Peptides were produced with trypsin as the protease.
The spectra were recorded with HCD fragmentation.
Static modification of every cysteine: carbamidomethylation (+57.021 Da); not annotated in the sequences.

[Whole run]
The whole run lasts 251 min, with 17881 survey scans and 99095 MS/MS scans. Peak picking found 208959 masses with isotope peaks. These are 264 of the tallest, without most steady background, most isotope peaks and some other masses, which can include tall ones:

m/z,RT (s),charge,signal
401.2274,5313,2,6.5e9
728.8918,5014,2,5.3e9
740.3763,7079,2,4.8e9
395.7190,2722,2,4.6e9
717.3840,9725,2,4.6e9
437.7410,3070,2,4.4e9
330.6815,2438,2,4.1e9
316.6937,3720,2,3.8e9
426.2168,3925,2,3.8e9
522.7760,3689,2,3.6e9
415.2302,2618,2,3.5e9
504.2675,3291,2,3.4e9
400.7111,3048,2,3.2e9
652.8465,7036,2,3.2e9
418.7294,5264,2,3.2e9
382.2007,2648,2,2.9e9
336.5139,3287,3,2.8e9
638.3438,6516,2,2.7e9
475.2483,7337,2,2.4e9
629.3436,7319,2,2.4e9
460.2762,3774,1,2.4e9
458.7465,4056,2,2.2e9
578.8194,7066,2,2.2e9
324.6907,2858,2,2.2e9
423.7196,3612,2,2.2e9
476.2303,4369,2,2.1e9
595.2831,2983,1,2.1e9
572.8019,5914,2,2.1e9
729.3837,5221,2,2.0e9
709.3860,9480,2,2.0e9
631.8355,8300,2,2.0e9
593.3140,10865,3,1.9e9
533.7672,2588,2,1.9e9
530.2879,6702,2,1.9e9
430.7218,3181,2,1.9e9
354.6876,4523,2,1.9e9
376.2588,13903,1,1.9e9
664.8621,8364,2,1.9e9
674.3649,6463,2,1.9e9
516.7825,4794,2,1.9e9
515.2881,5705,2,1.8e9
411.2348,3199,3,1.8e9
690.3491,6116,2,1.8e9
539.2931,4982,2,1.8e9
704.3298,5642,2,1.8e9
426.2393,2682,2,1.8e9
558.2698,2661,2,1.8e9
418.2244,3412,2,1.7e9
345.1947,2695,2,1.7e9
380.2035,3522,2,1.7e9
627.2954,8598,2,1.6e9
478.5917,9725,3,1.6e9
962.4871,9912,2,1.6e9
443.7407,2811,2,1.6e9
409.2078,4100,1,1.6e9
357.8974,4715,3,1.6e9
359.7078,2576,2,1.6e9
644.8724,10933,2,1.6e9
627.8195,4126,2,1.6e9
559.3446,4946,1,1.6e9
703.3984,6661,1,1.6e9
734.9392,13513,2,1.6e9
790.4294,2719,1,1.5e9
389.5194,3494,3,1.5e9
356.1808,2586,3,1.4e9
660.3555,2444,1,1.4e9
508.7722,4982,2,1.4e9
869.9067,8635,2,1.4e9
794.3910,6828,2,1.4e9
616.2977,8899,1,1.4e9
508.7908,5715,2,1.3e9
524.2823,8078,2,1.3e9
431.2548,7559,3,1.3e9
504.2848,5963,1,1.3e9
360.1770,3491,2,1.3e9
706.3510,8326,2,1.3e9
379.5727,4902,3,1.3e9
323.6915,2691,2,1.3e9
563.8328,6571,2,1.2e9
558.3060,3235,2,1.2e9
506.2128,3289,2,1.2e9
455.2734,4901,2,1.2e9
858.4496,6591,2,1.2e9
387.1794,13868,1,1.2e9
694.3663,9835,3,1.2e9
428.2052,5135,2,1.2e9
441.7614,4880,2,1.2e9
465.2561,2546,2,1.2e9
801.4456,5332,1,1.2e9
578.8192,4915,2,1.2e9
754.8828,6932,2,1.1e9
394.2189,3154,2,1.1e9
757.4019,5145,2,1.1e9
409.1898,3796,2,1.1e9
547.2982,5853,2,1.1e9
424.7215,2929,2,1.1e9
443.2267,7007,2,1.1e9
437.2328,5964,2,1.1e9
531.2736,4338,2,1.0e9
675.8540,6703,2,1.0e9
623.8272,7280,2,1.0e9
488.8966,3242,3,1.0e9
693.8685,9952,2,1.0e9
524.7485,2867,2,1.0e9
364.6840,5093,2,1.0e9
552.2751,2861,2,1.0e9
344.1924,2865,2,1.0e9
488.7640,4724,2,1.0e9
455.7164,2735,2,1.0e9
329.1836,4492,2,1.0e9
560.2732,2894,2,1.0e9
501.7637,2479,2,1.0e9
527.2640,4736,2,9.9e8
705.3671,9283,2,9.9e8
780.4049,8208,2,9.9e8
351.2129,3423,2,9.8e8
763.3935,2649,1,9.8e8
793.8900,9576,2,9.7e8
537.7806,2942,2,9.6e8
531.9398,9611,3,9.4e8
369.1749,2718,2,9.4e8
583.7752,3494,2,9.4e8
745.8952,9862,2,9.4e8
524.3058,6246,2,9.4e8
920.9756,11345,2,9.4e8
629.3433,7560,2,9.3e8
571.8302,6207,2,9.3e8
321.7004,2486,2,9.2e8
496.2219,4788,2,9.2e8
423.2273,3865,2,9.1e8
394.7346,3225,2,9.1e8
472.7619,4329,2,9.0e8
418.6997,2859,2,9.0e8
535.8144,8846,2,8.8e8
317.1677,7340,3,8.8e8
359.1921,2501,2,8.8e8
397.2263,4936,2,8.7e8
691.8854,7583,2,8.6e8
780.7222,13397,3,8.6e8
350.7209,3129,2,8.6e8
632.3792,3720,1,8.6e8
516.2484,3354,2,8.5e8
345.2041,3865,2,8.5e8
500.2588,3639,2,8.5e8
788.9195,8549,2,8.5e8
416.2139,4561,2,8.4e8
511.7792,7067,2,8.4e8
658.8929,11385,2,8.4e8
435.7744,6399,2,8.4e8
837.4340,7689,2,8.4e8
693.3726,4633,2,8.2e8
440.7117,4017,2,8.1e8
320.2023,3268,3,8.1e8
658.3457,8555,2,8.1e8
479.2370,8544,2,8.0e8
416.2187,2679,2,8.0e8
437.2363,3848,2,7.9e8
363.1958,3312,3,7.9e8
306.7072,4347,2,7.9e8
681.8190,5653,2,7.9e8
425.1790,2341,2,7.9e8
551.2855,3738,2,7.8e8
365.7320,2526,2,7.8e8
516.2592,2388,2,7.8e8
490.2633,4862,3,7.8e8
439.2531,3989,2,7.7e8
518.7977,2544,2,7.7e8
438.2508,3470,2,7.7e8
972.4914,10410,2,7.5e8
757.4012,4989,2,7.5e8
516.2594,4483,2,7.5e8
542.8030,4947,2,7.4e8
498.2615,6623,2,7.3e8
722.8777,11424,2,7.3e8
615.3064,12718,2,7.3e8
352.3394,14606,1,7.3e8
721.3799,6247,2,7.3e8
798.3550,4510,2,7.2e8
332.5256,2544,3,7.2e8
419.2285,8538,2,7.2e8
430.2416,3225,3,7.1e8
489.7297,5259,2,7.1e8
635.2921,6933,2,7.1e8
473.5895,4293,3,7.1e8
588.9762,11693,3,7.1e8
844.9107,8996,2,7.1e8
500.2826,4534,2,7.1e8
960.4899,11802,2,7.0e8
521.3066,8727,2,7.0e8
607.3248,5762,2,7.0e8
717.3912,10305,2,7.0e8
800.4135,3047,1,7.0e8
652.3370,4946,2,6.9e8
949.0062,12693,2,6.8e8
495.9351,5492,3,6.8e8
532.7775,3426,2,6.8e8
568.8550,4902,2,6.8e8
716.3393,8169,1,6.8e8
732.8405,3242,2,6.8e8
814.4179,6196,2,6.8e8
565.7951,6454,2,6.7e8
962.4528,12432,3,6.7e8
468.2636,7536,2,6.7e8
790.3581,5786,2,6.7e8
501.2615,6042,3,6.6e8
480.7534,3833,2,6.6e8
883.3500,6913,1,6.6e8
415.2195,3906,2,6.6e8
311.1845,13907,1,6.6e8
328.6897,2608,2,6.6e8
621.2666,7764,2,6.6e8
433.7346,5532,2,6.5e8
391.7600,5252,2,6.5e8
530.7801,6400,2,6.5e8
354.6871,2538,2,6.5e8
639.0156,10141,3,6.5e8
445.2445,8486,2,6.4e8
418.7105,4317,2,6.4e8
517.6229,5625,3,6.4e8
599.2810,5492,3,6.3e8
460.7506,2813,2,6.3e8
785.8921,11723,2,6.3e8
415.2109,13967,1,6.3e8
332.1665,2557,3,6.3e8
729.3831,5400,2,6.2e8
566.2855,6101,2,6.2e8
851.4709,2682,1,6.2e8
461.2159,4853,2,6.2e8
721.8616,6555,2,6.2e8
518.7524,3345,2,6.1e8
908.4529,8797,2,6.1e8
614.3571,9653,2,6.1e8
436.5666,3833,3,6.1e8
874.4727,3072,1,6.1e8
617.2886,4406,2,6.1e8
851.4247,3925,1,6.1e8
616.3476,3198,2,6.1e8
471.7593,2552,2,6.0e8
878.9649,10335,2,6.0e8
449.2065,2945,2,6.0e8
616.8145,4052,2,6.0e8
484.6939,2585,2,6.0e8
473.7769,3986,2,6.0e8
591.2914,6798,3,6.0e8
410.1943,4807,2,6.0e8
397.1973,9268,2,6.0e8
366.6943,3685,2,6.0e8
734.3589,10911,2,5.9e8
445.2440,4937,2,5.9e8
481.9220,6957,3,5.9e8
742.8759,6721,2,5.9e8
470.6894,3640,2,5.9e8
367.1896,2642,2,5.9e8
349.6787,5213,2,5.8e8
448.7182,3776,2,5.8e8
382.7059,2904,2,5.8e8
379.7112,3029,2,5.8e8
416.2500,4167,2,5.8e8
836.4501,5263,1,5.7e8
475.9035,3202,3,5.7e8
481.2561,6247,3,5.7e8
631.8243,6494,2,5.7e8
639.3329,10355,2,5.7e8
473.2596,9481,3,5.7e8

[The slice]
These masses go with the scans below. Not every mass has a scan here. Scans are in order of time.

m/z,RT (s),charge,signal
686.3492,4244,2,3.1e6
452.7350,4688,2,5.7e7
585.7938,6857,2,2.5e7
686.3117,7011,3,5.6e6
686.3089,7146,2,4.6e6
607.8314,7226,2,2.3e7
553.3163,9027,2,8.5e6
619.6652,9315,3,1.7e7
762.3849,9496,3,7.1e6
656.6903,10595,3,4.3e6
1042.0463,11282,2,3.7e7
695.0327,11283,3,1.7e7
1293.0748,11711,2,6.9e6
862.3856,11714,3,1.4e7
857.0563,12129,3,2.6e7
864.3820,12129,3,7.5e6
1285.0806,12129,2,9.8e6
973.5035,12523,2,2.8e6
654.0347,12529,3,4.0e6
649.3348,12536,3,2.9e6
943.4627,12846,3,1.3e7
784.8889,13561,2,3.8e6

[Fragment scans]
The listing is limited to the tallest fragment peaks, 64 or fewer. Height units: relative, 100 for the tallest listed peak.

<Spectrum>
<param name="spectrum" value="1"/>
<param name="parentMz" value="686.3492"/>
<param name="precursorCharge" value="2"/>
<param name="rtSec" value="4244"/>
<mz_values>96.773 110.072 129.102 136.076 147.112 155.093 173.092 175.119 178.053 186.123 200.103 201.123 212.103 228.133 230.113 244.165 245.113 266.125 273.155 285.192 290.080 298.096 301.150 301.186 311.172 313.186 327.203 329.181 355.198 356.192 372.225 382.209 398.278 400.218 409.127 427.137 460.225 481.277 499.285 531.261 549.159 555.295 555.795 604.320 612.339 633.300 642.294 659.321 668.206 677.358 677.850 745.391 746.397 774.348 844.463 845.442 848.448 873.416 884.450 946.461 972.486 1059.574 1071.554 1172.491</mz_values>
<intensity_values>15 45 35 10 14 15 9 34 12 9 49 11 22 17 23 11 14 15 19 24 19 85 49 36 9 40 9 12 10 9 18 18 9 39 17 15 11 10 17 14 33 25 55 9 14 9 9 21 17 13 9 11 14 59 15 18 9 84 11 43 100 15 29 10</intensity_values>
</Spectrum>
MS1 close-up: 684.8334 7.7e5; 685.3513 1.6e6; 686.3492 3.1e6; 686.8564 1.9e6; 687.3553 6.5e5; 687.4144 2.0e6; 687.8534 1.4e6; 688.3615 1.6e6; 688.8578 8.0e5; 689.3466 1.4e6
Annotated peaks:
175.119 → y1 +R
460.225 → y4 +NGN
531.261 → y5 +A
659.321 → y6 +Q
774.348 → y7 +D
873.416 → y8 +V
972.486 → y9 +V
1071.554 → y10 +V
173.092 → b2 +AT
230.113 → b3 +G
301.150 → b4 +A
400.218 → b5 +V
499.285 → b6 +V
642.294 → y6-NH3
212.103 → b3-H2O
382.209 → b5-H2O
481.277 → b6-H2O
273.155 → a4
372.225 → a5
228.133 → internal GAV
327.203 → internal GAVV
329.181 → internal TGAV
Candidate peptides:
1) ATGAVVVDQANGNR	very strong

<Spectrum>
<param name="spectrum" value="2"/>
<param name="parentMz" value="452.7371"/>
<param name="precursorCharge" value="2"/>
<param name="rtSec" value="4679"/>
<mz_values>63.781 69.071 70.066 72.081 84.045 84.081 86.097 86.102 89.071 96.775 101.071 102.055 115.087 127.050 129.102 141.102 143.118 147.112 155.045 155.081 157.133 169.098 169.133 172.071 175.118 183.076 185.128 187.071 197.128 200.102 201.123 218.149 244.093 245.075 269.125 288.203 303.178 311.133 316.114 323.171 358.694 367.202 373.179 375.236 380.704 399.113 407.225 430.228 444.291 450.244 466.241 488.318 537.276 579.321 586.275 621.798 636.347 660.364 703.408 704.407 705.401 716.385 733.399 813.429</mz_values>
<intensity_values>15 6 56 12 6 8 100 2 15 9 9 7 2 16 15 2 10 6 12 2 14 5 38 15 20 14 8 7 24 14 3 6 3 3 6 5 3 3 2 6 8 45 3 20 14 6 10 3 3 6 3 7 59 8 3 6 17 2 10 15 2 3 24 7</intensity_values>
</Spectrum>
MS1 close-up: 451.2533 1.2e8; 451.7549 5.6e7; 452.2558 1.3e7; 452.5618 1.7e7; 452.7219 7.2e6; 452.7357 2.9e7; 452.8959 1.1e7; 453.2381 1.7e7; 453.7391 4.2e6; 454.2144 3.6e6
Annotated peaks:
175.118 → y1 +R
303.178 → y2 +Q
450.244 → y3 +F
537.276 → y4 +S
636.347 → y5 +V
733.399 → y6 +P
367.202 → y6²⁺
172.071 → b2 +GN
269.125 → b3 +P
358.694 → y6-NH3²⁺
155.045 → b2-NH3
70.066 → Imm-P
72.081 → Imm-V
84.045 → Imm-Q-NH3
101.071 → Imm-Q
Candidate peptides:
1) GNPVSFQR	very strong

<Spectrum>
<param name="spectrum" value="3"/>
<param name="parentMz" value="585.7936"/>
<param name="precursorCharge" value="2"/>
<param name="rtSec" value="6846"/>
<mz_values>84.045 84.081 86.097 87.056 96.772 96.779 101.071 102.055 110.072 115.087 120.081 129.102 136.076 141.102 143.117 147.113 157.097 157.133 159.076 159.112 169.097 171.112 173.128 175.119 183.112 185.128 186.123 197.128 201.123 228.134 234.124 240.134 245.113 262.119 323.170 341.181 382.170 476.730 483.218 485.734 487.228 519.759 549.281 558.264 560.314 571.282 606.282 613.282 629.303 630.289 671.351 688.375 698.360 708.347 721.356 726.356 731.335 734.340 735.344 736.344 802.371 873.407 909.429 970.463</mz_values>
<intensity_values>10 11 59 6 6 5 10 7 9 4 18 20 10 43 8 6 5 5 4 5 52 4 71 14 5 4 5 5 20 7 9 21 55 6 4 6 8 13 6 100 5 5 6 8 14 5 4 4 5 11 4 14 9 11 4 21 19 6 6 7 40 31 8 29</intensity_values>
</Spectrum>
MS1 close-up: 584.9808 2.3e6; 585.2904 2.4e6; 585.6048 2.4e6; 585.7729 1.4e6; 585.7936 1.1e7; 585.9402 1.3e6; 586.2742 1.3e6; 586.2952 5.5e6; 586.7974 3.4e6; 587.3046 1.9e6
Annotated peaks:
245.113 → y2 +PE
382.170 → y3 +H
483.218 → y4 +T
630.289 → y5 +F
731.335 → y6 +T
802.371 → y7 +A
873.407 → y8 +A
970.463 → y9 +P
485.734 → y9²⁺
201.123 → b2 +SI
476.730 → y9-H2O²⁺
183.112 → b2-H2O
173.128 → a2
141.102 → internal PA-CO
169.097 → internal PA
240.134 → internal PAA
341.181 → internal PAAT
487.228 → internal TFTH
84.045 → Imm-E-H2O
86.097 → Imm-L/I
102.055 → Imm-E
110.072 → Imm-H
120.081 → Imm-F
Candidate peptides:
1) SIPAATFTHPE	very strong

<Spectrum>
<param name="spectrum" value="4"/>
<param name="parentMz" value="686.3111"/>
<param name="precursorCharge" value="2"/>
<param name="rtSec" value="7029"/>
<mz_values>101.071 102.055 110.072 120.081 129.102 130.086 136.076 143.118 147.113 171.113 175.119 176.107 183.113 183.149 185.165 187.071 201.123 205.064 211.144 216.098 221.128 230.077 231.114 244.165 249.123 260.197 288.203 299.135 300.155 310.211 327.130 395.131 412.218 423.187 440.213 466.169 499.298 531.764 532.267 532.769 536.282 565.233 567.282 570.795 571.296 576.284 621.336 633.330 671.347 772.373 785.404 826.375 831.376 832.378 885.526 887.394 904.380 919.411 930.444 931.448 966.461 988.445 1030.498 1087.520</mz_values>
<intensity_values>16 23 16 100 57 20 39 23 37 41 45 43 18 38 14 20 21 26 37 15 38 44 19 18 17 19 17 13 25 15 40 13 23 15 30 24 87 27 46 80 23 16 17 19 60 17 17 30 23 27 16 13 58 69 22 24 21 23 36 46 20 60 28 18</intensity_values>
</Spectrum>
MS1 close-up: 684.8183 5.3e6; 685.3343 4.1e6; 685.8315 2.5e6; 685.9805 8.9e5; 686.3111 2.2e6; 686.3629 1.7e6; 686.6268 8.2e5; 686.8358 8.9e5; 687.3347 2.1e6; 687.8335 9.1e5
Annotated peaks:
175.119 → y1 +R
536.282 → y4 +PYT
440.213 → y7²⁺ +LDD
205.064 → b2 +GM(+15.99)
136.076 → Imm-Y
Candidate peptides:
1) GM(+15.99)LSSLDDPYTR with an M+1 precursor	weak

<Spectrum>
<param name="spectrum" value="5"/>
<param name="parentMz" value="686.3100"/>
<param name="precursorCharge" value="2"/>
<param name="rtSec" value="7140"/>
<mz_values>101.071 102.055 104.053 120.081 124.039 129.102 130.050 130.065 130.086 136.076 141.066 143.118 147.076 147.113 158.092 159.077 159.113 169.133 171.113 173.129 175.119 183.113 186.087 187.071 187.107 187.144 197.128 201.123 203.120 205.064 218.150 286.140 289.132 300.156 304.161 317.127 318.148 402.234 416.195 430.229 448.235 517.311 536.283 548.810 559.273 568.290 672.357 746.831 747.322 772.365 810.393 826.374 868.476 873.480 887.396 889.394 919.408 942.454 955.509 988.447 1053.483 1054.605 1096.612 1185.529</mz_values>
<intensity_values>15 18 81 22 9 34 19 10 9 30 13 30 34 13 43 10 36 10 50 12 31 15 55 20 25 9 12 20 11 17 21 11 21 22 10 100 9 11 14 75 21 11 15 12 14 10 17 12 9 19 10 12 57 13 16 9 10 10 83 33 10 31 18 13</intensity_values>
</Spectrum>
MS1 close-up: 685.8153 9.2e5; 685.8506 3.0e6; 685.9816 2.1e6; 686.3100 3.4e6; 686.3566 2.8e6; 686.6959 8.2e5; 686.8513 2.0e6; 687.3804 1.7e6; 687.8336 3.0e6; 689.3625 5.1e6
Annotated peaks: -
Candidate peptides: not identified

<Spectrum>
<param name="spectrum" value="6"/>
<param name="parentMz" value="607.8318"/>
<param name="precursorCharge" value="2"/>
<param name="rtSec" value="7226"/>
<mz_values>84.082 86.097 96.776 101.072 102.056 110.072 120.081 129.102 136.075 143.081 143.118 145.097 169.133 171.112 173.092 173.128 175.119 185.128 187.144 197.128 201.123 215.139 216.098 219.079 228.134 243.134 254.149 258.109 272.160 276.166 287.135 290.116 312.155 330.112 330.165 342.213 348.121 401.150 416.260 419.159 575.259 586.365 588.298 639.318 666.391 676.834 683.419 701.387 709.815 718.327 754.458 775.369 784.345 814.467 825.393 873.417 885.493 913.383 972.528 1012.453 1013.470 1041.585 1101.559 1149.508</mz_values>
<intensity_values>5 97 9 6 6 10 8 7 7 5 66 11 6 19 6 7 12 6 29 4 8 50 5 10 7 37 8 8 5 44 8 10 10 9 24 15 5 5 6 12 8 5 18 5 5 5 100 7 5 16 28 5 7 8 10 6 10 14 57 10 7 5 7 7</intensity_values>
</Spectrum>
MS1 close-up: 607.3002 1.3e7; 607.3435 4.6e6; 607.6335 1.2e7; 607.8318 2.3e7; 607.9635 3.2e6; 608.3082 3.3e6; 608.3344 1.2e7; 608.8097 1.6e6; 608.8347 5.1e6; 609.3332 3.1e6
Annotated peaks:
175.119 → y1 +R
416.260 → y3 +IQ
586.365 → y5 +GI
683.419 → y6 +P
342.213 → y6²⁺
754.458 → y7 +A
885.493 → y8 +M
972.528 → y9 +S
1101.559 → y10 +E
243.134 → b2 +IE
330.165 → b3 +S
666.391 → y6-NH3
312.155 → b3-H2O
215.139 → a2
143.118 → internal GI-CO
171.112 → internal GI
219.079 → internal SM
290.116 → internal SMA
330.112 → internal ESM-H2O
348.121 → internal ESM
419.159 → internal ESMA
86.097 → Imm-L/I
101.072 → Imm-Q
102.056 → Imm-E
Candidate peptides:
1) IESMAPGIIQR	very strong

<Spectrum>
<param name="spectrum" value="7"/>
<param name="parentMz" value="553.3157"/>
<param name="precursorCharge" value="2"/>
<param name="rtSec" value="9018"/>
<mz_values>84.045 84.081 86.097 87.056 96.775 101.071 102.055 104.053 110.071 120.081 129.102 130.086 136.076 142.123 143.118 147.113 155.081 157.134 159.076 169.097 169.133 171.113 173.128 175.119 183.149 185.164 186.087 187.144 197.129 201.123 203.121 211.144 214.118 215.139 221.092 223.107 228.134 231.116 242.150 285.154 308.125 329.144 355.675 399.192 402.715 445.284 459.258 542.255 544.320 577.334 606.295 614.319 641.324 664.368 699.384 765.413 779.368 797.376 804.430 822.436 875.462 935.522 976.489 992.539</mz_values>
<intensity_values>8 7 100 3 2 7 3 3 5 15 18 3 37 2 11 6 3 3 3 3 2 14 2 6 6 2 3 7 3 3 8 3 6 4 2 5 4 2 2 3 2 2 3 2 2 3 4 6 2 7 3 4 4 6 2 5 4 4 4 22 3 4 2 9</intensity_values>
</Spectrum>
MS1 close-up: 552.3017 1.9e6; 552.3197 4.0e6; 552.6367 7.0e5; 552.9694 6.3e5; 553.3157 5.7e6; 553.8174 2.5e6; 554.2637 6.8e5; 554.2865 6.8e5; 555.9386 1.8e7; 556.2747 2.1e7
Annotated peaks:
147.113 → y1 +K
577.334 → y5
664.368 → y6 +S
765.413 → y7 +T
822.436 → y8 +G
935.522 → y9 +L
992.539 → y10 +G
171.113 → b2 +LG
129.102 → y1-H2O
130.086 → y1-NH3
804.430 → y8-H2O
402.715 → y8-H2O²⁺
459.258 → y9-H2O²⁺
143.118 → a2
159.076 → internal GT
228.134 → internal GLG
84.081 → Imm-K-NH3
86.097 → Imm-L/I
120.081 → Imm-F
Candidate peptides:
1) LGLGTSPFSVK	very strong

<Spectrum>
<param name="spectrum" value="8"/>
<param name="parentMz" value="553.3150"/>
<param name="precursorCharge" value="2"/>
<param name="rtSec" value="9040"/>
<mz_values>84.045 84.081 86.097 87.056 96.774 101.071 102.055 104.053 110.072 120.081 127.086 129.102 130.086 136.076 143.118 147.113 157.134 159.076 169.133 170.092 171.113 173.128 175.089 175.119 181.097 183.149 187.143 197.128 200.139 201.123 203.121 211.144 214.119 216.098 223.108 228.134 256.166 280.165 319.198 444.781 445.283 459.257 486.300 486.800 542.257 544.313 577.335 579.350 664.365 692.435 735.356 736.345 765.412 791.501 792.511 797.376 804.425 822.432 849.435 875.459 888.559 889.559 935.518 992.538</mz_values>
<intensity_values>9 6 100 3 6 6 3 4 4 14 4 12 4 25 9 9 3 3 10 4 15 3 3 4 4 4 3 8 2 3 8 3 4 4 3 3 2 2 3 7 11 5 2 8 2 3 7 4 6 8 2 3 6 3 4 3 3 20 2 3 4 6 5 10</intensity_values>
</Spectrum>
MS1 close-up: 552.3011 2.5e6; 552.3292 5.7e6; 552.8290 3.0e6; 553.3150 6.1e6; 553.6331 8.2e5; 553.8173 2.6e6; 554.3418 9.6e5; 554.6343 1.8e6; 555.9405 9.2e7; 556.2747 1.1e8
Same precursor as scan 7 and at about the same time. The peaks in common include scan 7's b2, y1, y5, y6, y7, y8, y9 and y10.
Annotated peaks:
147.113 → y1 +K
577.335 → y5
664.365 → y6 +S
765.412 → y7 +T
822.432 → y8 +G
935.518 → y9 +L
992.538 → y10 +G
171.113 → b2 +LG
129.102 → y1-H2O
130.086 → y1-NH3
280.165 → y5-H2O²⁺
804.425 → y8-H2O
459.257 → y9-H2O²⁺
143.118 → a2
544.313 → p-H2O²⁺
159.076 → internal GT
228.134 → internal GLG
84.081 → Imm-K-NH3
86.097 → Imm-L/I
120.081 → Imm-F
Candidate peptides:
1) LGLGTSPFSVK	very strong

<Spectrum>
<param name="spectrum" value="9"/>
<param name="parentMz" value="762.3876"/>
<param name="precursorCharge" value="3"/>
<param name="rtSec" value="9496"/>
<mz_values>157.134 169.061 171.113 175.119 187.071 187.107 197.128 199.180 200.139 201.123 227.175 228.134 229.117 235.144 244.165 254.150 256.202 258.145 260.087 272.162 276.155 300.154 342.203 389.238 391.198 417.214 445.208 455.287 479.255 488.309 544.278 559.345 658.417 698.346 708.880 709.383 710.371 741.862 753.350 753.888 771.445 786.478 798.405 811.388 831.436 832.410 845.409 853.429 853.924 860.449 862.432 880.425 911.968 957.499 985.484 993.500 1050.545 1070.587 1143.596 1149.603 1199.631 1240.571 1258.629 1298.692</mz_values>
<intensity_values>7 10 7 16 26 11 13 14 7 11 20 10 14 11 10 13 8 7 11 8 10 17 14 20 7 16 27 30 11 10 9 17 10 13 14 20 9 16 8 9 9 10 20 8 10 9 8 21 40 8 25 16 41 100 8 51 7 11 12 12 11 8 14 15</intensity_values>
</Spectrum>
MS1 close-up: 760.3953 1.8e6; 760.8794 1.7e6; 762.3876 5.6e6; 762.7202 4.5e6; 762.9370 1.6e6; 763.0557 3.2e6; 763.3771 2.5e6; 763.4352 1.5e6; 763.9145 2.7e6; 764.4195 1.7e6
Annotated peaks:
276.155 → y2 +EK
389.238 → y3 +L
488.309 → y4 +V
559.345 → y5 +A
658.417 → y6 +V
786.478 → y7 +Q
1143.596 → y11
1258.629 → y12 +N(+0.98)
698.346 → y13²⁺ +H
741.862 → y14²⁺ +S
798.405 → y15²⁺ +L
862.432 → y16²⁺ +Q
911.968 → y17²⁺ +V
993.500 → y18²⁺ +Y
187.071 → b2 +EG
300.154 → b3 +I
258.145 → y2-H2O
853.429 → y16-H2O²⁺
853.924 → y16-NH3²⁺
169.061 → b2-H2O
445.208 → b4-H2O
544.278 → b5-H2O
272.162 → a3
171.113 → internal GI
200.139 → internal VQ-CO
201.123 → internal LS
228.134 → internal VQ
342.203 → internal VLE
391.198 → internal YVQ
Candidate peptides:
1) EGIYVQLSHN(+0.98)GDGQQVAVLEK	very strong

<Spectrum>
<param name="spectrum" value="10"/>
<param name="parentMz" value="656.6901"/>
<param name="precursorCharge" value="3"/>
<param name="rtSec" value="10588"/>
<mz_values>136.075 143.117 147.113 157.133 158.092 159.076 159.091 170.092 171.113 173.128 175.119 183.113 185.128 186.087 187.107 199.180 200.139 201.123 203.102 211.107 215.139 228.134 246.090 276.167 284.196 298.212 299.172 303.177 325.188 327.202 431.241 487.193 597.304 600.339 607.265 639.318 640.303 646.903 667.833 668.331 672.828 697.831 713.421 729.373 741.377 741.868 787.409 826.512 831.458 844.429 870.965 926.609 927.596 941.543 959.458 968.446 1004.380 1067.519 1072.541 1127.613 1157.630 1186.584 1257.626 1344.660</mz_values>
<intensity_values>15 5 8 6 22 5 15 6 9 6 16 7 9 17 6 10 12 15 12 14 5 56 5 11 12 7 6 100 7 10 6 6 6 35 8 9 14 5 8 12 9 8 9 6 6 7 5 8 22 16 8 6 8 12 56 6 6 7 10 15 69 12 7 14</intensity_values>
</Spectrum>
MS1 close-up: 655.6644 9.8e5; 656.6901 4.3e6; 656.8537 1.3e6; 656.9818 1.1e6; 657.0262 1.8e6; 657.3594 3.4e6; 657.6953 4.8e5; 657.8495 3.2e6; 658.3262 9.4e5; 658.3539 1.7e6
Annotated peaks:
147.113 → y1 +K
431.241 → y3 +HF
787.409 → y6 +LQD
844.429 → y7 +G
959.458 → y8 +D
1072.541 → y9 +I
1186.584 → y10 +N
1257.626 → y11 +A
1344.660 → y12 +S
672.828 → y12²⁺
729.373 → y13²⁺ +L
870.965 → y16²⁺ +VAL
228.134 → b2 +VQ
327.202 → b3 +V
211.107 → b2-NH3
200.139 → a2
284.196 → internal VAL
298.212 → internal ALL
299.172 → internal QVA
Candidate peptides:
1) VQVALLSANIDGLQDHFK	very strong

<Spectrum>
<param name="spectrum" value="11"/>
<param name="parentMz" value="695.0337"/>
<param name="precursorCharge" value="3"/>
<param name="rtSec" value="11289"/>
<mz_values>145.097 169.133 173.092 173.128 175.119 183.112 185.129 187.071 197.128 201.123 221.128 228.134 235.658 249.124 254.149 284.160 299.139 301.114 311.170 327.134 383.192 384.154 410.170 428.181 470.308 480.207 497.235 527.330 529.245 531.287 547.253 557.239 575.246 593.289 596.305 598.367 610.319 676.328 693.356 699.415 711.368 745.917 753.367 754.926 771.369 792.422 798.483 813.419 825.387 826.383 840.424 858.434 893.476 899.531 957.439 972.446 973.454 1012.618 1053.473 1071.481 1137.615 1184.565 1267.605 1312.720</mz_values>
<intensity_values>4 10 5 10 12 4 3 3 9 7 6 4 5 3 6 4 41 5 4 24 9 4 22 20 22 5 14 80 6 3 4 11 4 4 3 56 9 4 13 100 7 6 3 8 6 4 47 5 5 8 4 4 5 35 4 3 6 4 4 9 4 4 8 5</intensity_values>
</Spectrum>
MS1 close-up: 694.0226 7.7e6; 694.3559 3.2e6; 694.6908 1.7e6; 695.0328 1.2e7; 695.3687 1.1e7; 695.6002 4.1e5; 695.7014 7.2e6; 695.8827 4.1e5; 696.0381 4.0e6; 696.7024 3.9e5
Annotated peaks:
175.119 → y1 +R
470.308 → y4 +PVV
235.658 → y4²⁺
527.330 → y5 +G
598.367 → y6 +A
699.415 → y7 +T
798.483 → y8 +V
899.531 → y9 +T
1012.618 → y10 +L
1312.720 → y13 +GEN
754.926 → y15²⁺ +PV
327.134 → b2 +YY
428.181 → b3 +T
575.246 → b4 +F
771.369 → b6 +PV
957.439 → b8 +GE
1071.481 → b9 +N
1184.565 → b10 +L
745.917 → y15-H2O²⁺
410.170 → b3-H2O
557.239 → b4-H2O
753.367 → b6-H2O
1053.473 → b9-H2O
1267.605 → b11-H2O
299.139 → a2
547.253 → a4
145.097 → internal TA-CO
169.133 → internal PV-CO
173.092 → internal TA
173.128 → internal TV-CO
183.112 → internal TV-H2O
187.071 → internal GE
197.128 → internal PV
201.123 → internal TV
221.128 → internal TF-CO
228.134 → internal NL
249.124 → internal TF
254.149 → internal PVG
301.114 → internal GEN
383.192 → internal PVGE
497.235 → internal PVGEN
610.319 → internal PVGENL
Candidate peptides:
1) YYTFPVGENLTVTAGPVVR	very strong

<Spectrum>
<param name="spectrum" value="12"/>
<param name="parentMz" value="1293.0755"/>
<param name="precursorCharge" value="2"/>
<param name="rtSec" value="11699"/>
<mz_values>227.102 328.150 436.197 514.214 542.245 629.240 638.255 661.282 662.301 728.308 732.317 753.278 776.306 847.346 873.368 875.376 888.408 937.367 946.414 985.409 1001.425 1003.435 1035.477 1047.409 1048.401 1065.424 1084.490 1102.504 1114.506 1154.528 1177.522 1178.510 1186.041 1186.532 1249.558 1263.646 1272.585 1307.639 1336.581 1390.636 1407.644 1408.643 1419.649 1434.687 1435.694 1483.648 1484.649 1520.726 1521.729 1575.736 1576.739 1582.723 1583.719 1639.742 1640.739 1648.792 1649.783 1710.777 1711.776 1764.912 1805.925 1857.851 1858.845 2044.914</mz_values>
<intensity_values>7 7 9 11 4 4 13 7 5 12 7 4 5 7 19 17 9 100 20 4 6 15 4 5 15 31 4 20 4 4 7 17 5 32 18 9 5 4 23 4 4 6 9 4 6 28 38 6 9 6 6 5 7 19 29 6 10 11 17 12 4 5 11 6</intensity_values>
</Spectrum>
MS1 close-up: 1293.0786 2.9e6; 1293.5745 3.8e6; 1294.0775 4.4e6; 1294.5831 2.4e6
Annotated peaks:
436.197 → y4
638.255 → y6 +SD
753.278 → y7 +D
937.367 → y9 +PS
1065.424 → y10 +Q
1178.510 → y11 +I
1483.648 → y14 +FSA
1582.723 → y15 +V
1639.742 → y16 +G
1710.777 → y17 +A
1857.851 → y18 +F
542.245 → b5
728.308 → b7 +GE
875.376 → b8 +F
946.414 → b9 +A
1003.435 → b10 +G
1102.504 → b11 +V
1407.644 → b14 +FSA
1520.726 → b15 +I
1648.792 → b16 +Q
873.368 → y9-CH4SO
1001.425 → y10-CH4SO
1047.409 → y10-H2O
1048.401 → y10-NH3
1114.506 → y11-CH4SO
1272.585 → y13-CH4SO
1419.649 → y14-CH4SO
1575.736 → y16-CH4SO
1177.522 → y23-NH3²⁺
1084.490 → b11-H2O
227.102 → internal PE
328.150 → internal PET
514.214 → internal PETGE
661.282 → internal PETGEF
1408.643 → b14 isotope
1484.649 → y14 isotope
1521.729 → b15 isotope
1576.739 → y16-CH4SO isotope
1583.719 → y15 isotope
1640.739 → y16 isotope
1649.783 → b16 isotope
1711.776 → y17 isotope
1858.845 → y18 isotope
Candidate peptides:
1) VDPETGEFAGVFSAIQPSDSDM(+15.99)GGR	very strong

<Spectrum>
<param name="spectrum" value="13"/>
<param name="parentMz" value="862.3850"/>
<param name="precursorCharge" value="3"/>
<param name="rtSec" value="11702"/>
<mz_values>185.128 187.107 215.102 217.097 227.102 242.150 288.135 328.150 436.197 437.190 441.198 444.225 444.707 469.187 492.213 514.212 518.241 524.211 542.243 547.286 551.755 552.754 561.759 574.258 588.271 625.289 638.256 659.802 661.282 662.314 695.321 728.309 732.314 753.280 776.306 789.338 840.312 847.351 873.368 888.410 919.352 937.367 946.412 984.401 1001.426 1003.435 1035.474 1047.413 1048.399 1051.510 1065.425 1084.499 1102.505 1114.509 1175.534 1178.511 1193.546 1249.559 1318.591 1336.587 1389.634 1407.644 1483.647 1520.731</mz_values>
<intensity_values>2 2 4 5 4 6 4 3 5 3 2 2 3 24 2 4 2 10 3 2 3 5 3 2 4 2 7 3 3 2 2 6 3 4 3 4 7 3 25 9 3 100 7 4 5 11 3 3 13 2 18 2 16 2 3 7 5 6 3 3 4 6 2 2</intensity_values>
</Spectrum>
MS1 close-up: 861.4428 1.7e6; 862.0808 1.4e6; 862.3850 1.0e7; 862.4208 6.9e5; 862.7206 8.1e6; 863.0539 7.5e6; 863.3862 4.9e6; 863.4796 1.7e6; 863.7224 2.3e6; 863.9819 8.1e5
The same neutral mass as scan 12, in a different charge state and at about the same time. The peaks in common include that scan's b15, y4, y6, y7, y9, y10, y11 and y14.
Annotated peaks:
436.197 → y4
638.256 → y6 +SD
753.280 → y7 +D
840.312 → y8 +S
937.367 → y9 +P
469.187 → y9²⁺
1065.425 → y10 +Q
1178.511 → y11 +I
1483.647 → y14 +FSA
215.102 → b2 +VD
441.198 → b4 +PE
542.243 → b5 +T
728.309 → b7 +GE
946.412 → b9 +FA
1003.435 → b10 +G
1102.505 → b11 +V
1407.644 → b14 +FSA
1520.731 → b15 +I
574.258 → y6-CH4SO
873.368 → y9-CH4SO
919.352 → y9-H2O
437.190 → y9-CH4SO²⁺
1001.426 → y10-CH4SO
1047.413 → y10-H2O
1048.399 → y10-NH3
524.211 → y10-H2O²⁺
1114.509 → y11-CH4SO
1084.499 → b11-H2O
1318.591 → b13-H2O
1389.634 → b14-H2O
187.107 → a2
185.128 → internal AI
227.102 → internal PE
242.150 → internal IQ
328.150 → internal PET
514.212 → internal PETGE
661.282 → internal PETGEF
Candidate peptides:
1) VDPETGEFAGVFSAIQPSDSDM(+15.99)GGR	very strong

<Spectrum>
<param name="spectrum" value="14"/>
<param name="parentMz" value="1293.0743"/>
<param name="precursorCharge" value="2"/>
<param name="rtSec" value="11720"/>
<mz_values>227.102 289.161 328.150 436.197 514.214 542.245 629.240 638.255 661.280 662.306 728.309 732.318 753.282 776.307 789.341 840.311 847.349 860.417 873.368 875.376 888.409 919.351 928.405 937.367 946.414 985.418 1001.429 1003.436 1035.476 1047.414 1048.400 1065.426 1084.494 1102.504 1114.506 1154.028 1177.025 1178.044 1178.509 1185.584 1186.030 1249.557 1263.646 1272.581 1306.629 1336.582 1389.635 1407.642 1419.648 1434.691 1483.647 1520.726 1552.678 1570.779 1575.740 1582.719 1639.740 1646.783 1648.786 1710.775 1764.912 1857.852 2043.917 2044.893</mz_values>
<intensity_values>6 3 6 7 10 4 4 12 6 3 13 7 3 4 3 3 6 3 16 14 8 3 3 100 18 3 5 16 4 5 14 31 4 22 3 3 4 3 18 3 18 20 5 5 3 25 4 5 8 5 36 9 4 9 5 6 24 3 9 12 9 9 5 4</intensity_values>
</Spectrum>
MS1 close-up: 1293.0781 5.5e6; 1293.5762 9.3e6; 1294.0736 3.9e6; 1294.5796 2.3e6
Same neutral mass as scan 13, at another charge and at about the same time. Recurring here: that scan's y4, y6, y7, y8, y9, y10, y11 and y14.
Annotated peaks:
289.161 → y3 +GGR
436.197 → y4 +M(+15.99)
638.255 → y6 +SD
753.282 → y7 +D
840.311 → y8 +S
937.367 → y9 +P
1065.426 → y10 +Q
1178.509 → y11 +I
1483.647 → y14 +FSA
1582.719 → y15 +V
1639.740 → y16 +G
1710.775 → y17 +A
1857.852 → y18 +F
2043.917 → y20 +GE
1186.030 → y23²⁺ +PET
542.245 → b5
728.309 → b7 +GE
875.376 → b8 +F
946.414 → b9 +A
1003.436 → b10 +G
1102.504 → b11 +V
1407.642 → b14 +FSA
1520.726 → b15 +I
1648.786 → b16 +Q
873.368 → y9-CH4SO
919.351 → y9-H2O
1001.429 → y10-CH4SO
1047.414 → y10-H2O
1048.400 → y10-NH3
1114.506 → y11-CH4SO
1272.581 → y13-CH4SO
1419.648 → y14-CH4SO
1575.740 → y16-CH4SO
1646.783 → y17-CH4SO
1154.028 → y23-CH4SO²⁺
1177.025 → y23-H2O²⁺
928.405 → b9-H2O
985.418 → b10-H2O
1084.494 → b11-H2O
1389.635 → b14-H2O
227.102 → internal PE
328.150 → internal PET
514.214 → internal PETGE
661.280 → internal PETGEF
Candidate peptides:
1) VDPETGEFAGVFSAIQPSDSDM(+15.99)GGR	very strong

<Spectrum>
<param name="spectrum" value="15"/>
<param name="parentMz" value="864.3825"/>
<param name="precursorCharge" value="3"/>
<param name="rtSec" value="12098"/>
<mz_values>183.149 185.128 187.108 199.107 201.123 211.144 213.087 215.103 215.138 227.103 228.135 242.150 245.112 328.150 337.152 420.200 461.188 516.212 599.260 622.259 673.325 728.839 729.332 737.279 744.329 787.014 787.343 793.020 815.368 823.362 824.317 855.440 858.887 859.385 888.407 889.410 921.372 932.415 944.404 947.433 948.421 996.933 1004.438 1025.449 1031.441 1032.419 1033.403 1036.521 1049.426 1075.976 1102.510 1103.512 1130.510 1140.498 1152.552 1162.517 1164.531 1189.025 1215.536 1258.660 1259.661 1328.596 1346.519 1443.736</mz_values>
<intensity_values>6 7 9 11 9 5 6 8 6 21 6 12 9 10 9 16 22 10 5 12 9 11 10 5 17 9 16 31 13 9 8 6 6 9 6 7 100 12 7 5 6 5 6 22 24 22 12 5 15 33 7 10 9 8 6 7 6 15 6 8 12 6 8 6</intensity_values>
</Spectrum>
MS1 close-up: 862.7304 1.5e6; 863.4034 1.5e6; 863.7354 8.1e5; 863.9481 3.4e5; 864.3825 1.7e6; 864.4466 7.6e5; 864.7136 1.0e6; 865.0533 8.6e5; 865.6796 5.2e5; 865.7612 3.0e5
Annotated peaks: -
Candidate peptides: unassigned

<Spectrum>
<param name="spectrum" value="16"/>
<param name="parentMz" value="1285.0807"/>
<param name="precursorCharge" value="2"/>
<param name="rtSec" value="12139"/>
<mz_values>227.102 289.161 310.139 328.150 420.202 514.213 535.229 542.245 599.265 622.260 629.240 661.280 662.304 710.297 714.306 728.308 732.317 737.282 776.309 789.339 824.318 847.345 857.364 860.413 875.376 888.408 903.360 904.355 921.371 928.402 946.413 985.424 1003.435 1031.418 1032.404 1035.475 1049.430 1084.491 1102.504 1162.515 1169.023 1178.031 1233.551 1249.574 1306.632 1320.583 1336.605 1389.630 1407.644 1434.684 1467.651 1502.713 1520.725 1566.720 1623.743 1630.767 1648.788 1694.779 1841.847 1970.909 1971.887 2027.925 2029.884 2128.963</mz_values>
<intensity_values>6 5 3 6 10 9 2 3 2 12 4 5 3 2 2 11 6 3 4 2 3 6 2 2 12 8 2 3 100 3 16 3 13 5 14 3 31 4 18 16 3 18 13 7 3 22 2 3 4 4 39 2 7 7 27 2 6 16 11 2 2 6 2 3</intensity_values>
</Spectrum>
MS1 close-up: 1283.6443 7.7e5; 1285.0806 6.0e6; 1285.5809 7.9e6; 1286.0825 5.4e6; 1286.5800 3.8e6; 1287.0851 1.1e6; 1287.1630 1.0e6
Relative to scan 13, this peptide measures about 15.99 Da lighter. Recurring here: scan 13's b5, b7, b9, b10, b11, b14 and b15. Moved by the same mass: scan 13's y4 to 420.202, y6 to 622.260, y7 to 737.282, y8 to 824.318, y9 to 921.371.
Annotated peaks:
289.161 → y3 +GGR
420.202 → y4 +M
535.229 → y5 +D
622.260 → y6 +S
737.282 → y7 +D
824.318 → y8 +S
921.371 → y9 +P
1049.430 → y10 +Q
1162.515 → y11 +I
1233.551 → y12 +A
1320.583 → y13 +S
1467.651 → y14 +F
1566.720 → y15 +V
1623.743 → y16 +G
1694.779 → y17 +A
1841.847 → y18 +F
2027.925 → y20 +GE
2128.963 → y21 +T
1178.031 → y23²⁺ +PE
542.245 → b5
599.265 → b6 +G
728.308 → b7 +E
875.376 → b8 +F
946.413 → b9 +A
1003.435 → b10 +G
1102.504 → b11 +V
1249.574 → b12 +F
1336.605 → b13 +S
1407.644 → b14 +A
1520.725 → b15 +I
1648.788 → b16 +Q
903.360 → y9-H2O
1031.418 → y10-H2O
1032.404 → y10-NH3
1169.023 → y23-H2O²⁺
710.297 → b7-H2O
857.364 → b8-H2O
928.402 → b9-H2O
985.424 → b10-H2O
1084.491 → b11-H2O
1389.630 → b14-H2O
1502.713 → b15-H2O
1630.767 → b16-H2O
227.102 → internal PE
310.139 → internal PET-H2O
328.150 → internal PET
514.213 → internal PETGE
661.280 → internal PETGEF
Candidate peptides:
1) VDPETGEFAGVFSAIQPSDSDMGGR	very strong

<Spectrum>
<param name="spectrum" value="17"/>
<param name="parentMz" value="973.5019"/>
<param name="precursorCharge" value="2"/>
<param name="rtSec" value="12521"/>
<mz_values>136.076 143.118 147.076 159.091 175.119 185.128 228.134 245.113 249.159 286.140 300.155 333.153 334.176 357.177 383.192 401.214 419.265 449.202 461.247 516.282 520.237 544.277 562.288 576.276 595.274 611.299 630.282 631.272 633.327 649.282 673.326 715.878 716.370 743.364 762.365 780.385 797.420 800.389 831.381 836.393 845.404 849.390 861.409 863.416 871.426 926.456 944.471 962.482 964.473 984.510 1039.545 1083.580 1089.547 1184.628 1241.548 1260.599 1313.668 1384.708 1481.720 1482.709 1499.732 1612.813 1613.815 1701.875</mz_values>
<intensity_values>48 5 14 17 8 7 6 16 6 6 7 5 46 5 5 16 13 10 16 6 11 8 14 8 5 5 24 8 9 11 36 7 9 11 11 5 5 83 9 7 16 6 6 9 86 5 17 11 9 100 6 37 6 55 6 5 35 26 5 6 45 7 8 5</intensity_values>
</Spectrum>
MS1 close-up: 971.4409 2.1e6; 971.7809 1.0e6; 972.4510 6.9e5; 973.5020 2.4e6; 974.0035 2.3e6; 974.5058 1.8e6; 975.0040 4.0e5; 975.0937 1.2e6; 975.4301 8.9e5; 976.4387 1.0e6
Annotated peaks:
245.113 → y2 +PE
401.214 → y3 +R
630.282 → y5 +ND
743.364 → y6 +L
800.389 → y7 +G
871.426 → y8 +A
984.510 → y9 +I
1083.580 → y10 +V
1184.628 → y11 +T
1313.668 → y12 +E
1384.708 → y13 +A
1499.732 → y14 +D
1612.813 → y15 +I
334.176 → b3 +LGY
562.288 → b5 +ID
633.327 → b6 +A
762.365 → b7 +E
863.416 → b8 +T
962.482 → b9 +V
1701.875 → b16
1481.720 → y14-H2O
1482.709 → y14-NH3
544.277 → b5-H2O
845.404 → b8-H2O
944.471 → b9-H2O
143.118 → a2
185.128 → internal IA
228.134 → internal LN
300.155 → internal IDA
449.202 → internal GYID
136.076 → Imm-Y
1613.815 → y15 isotope
Candidate peptides:
1) LGYIDAETVIAGLNDRPE	very strong

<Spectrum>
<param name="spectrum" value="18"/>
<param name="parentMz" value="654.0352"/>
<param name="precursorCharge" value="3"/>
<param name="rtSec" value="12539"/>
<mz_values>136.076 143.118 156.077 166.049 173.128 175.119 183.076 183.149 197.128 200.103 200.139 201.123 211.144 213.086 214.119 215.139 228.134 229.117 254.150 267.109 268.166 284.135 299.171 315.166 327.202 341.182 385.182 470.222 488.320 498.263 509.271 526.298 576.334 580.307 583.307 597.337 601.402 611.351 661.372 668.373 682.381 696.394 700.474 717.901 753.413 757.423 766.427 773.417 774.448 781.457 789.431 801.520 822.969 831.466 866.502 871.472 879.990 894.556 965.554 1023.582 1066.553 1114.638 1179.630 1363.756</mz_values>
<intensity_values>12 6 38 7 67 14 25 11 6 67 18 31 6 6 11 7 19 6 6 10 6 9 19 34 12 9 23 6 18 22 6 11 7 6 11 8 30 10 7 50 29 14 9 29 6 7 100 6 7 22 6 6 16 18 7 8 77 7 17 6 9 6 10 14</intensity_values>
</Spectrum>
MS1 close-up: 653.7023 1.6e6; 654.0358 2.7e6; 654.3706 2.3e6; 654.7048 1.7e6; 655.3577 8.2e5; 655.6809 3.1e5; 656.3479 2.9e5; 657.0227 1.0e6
Annotated peaks:
156.077 → y1 +H
284.135 → y2 +Q
385.182 → y3 +T
498.263 → y4 +L
611.351 → y5 +L
668.373 → y6 +G
781.457 → y7 +L
1023.582 → y9 +EL
1363.756 → y12 +PDK
682.381 → y12²⁺
717.901 → y13²⁺ +A
774.448 → y14²⁺ +L
831.466 → y15²⁺ +N
200.103 → b2 +AQ
299.171 → b3 +V
526.298 → b5 +NL
597.337 → b6 +A
1066.553 → b10
1179.630 → b11 +L
267.109 → y2-NH3
183.076 → b2-NH3
509.271 → b5-NH3
580.307 → b6-NH3
197.128 → internal LT-H2O
200.139 → internal QV-CO
213.086 → internal PD
214.119 → internal VN
215.139 → internal LT
228.134 → internal QV
327.202 → internal VNL
341.182 → internal PDK
470.222 → internal PDKE
583.307 → internal PDKEL
696.394 → internal PDKELL
Candidate peptides:
1) AQVNLAPDKELLGLLTQH	very strong

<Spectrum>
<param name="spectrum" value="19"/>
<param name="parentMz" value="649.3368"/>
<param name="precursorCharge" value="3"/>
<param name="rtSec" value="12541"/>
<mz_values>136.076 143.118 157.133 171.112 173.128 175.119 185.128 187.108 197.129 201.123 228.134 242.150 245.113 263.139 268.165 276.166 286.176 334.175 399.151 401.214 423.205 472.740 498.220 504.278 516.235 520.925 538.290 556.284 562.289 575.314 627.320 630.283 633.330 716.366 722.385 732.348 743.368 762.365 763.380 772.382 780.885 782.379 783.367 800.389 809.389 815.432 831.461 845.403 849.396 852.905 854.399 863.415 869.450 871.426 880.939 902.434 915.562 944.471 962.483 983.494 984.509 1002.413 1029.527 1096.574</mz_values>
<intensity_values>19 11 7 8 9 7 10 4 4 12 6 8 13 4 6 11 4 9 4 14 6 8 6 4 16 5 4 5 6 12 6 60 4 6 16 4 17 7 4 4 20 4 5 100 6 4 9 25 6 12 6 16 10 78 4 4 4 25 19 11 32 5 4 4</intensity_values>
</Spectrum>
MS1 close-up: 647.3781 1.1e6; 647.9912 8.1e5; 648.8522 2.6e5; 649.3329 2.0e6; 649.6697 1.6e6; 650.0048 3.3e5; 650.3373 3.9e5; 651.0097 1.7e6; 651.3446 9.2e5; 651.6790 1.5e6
The same neutral mass as scan 17, at another charge and at about the same time. The peaks in common include scan 17's b9, y2, y3, y5, y6, y7, y8 and y9.
Annotated peaks:
245.113 → y2 +PE
401.214 → y3 +R
516.235 → y4 +D
630.283 → y5 +N
743.368 → y6 +L
800.389 → y7 +G
871.426 → y8 +A
984.509 → y9 +I
171.112 → b2 +LG
334.175 → b3 +Y
562.289 → b5 +ID
633.330 → b6 +A
762.365 → b7 +E
863.415 → b8 +T
962.483 → b9 +V
782.379 → y7-H2O
783.367 → y7-NH3
854.399 → y8-NH3
845.403 → b8-H2O
944.471 → b9-H2O
143.118 → a2
157.133 → internal IA-CO
173.128 → internal TV-CO
185.128 → internal IA
201.123 → internal TV
228.134 → internal LN
242.150 → internal IAG
136.076 → Imm-Y
Candidate peptides:
1) LGYIDAETVIAGLNDRPE	very strong

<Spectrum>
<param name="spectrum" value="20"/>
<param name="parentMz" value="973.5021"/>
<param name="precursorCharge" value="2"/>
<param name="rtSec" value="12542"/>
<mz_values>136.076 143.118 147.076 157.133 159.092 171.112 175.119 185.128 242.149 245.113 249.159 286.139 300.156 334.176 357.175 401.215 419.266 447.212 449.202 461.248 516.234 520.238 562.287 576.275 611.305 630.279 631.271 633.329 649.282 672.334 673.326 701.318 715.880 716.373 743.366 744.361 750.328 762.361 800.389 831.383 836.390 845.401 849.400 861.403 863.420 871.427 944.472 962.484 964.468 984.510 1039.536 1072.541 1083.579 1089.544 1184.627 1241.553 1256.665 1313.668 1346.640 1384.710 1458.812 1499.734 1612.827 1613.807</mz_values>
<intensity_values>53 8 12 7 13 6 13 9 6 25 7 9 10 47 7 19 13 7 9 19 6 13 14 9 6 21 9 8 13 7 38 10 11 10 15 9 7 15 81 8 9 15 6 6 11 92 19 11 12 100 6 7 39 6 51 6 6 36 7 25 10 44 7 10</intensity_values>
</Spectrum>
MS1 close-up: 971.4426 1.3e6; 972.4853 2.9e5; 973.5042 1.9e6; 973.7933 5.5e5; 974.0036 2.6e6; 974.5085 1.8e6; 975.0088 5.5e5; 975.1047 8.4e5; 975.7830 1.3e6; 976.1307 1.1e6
The same precursor as scan 17 and at about the same time. Recurring here: scan 17's y8, y9, y10, y11, y12, y13, y14 and y15.
Annotated peaks:
245.113 → y2 +PE
401.215 → y3 +R
630.279 → y5 +ND
743.366 → y6 +L
800.389 → y7 +G
871.427 → y8 +A
984.510 → y9 +I
1083.579 → y10 +V
1184.627 → y11 +T
1313.668 → y12 +E
1384.710 → y13 +A
1499.734 → y14 +D
1612.827 → y15 +I
171.112 → b2 +LG
334.176 → b3 +Y
562.287 → b5 +ID
633.329 → b6 +A
762.361 → b7 +E
863.420 → b8 +T
962.484 → b9 +V
744.361 → b7-H2O
845.401 → b8-H2O
944.472 → b9-H2O
143.118 → a2
157.133 → internal IA-CO
185.128 → internal IA
242.149 → internal IAG
300.156 → internal IDA
449.202 → internal GYID
136.076 → Imm-Y
Candidate peptides:
1) LGYIDAETVIAGLNDRPE	very strong

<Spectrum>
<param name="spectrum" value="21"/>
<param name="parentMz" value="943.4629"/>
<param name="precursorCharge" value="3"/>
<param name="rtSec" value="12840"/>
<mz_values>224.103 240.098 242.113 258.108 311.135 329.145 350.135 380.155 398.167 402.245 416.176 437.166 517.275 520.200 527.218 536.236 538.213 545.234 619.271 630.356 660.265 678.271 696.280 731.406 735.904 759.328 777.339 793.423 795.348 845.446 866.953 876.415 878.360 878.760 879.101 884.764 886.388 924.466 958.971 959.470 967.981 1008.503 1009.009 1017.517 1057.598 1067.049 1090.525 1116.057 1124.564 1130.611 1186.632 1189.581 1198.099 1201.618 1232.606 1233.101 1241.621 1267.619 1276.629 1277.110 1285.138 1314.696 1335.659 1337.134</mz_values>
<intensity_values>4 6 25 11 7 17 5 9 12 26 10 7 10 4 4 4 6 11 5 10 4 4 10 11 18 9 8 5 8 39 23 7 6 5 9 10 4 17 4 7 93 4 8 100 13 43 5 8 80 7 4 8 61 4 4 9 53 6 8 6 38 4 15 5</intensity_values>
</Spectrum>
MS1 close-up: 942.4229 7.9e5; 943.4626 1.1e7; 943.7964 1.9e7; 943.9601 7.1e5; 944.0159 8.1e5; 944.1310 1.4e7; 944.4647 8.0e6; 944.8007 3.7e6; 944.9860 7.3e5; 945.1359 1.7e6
Annotated peaks:
402.245 → y3 +QVR
517.275 → y4 +D
630.356 → y5 +L
731.406 → y6 +T
845.446 → y7 +N
1057.598 → y9 +LV
1186.632 → y10 +E
1314.696 → y11 +Q
735.904 → y12²⁺ +R
793.423 → y13²⁺ +D
866.953 → y14²⁺ +F
924.466 → y15²⁺ +D
967.981 → y16²⁺ +S
1017.517 → y17²⁺ +V
1067.049 → y18²⁺ +V
1124.564 → y19²⁺ +D
1198.099 → y20²⁺ +F
1241.621 → y21²⁺ +S
1285.138 → y22²⁺ +S
1335.659 → y23²⁺ +T
696.280 → b7
795.348 → b8 +V
886.388 → b16²⁺
958.971 → y16-H2O²⁺
959.470 → y16-NH3²⁺
1008.503 → y17-H2O²⁺
1009.009 → y17-NH3²⁺
1116.057 → y19-NH3²⁺
1189.581 → y20-NH3²⁺
1232.606 → y21-H2O²⁺
1233.101 → y21-NH3²⁺
1276.629 → y22-NH3²⁺
242.113 → b3-H2O
329.145 → b4-H2O
416.176 → b5-H2O
678.271 → b7-H2O
777.339 → b8-H2O
876.415 → b9-H2O
240.098 → internal QE-H2O
258.108 → internal QE
350.135 → internal SFD
437.166 → internal SSFD
Candidate peptides:
1) ASTSSFDVVSDFDRQELVNTLDQVR	very strong

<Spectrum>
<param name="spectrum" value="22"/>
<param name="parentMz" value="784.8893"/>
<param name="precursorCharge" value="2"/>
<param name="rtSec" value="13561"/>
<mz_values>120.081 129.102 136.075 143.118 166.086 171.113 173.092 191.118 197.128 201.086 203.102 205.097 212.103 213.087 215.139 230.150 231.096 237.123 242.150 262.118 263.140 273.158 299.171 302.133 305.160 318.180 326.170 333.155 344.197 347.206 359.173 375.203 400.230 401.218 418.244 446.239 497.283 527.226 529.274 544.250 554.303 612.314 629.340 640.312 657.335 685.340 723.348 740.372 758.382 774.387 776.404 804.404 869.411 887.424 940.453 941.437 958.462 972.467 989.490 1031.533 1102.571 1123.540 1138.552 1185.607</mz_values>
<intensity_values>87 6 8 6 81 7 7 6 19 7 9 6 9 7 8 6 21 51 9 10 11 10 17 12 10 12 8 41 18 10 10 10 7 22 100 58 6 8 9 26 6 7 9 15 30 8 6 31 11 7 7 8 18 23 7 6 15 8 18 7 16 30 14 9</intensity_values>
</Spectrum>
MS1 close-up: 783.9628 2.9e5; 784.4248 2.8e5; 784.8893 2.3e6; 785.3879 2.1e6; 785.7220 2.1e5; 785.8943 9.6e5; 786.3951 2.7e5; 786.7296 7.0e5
Annotated peaks:
166.086 → y1 +F
237.123 → y2 +A
1123.540 → y10
333.155 → b4
446.239 → b5 +L
657.335 → b7 +PN
804.404 → b8 +F
989.490 → b10 +GQ
1102.571 → b11 +L
640.312 → b7-NH3
1185.607 → b12-H2O
305.160 → a4
418.244 → a5
629.340 → a7
776.404 → a8
143.118 → internal GL-CO
171.113 → internal GL
173.092 → internal EA-CO
197.128 → internal LT-H2O
201.086 → internal EA
203.102 → internal TE-CO
205.097 → internal GF
212.103 → internal PN
213.087 → internal TE-H2O
215.139 → internal LT
231.096 → internal TE
242.150 → internal QL
262.118 → internal NF
299.171 → internal GQL
302.133 → internal TEA
318.180 → internal FGL
359.173 → internal PNF
375.203 → internal GFGL
544.250 → internal PNFGQ
120.081 → Imm-F
Candidate peptides:
1) AGFGLPNFGQLTEAF	very strong

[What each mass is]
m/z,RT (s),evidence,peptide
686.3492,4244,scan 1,ATGAVVVDQANGNR
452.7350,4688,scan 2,GNPVSFQR
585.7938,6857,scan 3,SIPAATFTHPE
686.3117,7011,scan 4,GM(+15.99)LSSLDDPYTR with an M+1 precursor (only a guess)
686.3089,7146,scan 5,unknown
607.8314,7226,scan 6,IESMAPGIIQR
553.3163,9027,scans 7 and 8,LGLGTSPFSVK
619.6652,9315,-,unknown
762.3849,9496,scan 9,EGIYVQLSHN(+0.98)GDGQQVAVLEK
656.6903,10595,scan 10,VQVALLSANIDGLQDHFK
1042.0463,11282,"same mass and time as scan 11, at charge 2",YYTFPVGENLTVTAGPVVR
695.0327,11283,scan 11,YYTFPVGENLTVTAGPVVR
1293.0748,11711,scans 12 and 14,VDPETGEFAGVFSAIQPSDSDM(+15.99)GGR
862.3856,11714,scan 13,VDPETGEFAGVFSAIQPSDSDM(+15.99)GGR
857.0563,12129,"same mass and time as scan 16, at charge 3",VDPETGEFAGVFSAIQPSDSDMGGR
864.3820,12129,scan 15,unknown
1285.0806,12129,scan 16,VDPETGEFAGVFSAIQPSDSDMGGR
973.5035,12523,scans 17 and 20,LGYIDAETVIAGLNDRPE
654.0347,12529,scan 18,AQVNLAPDKELLGLLTQH
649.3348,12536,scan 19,LGYIDAETVIAGLNDRPE
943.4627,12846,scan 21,ASTSSFDVVSDFDRQELVNTLDQVR
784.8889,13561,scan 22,AGFGLPNFGQLTEAF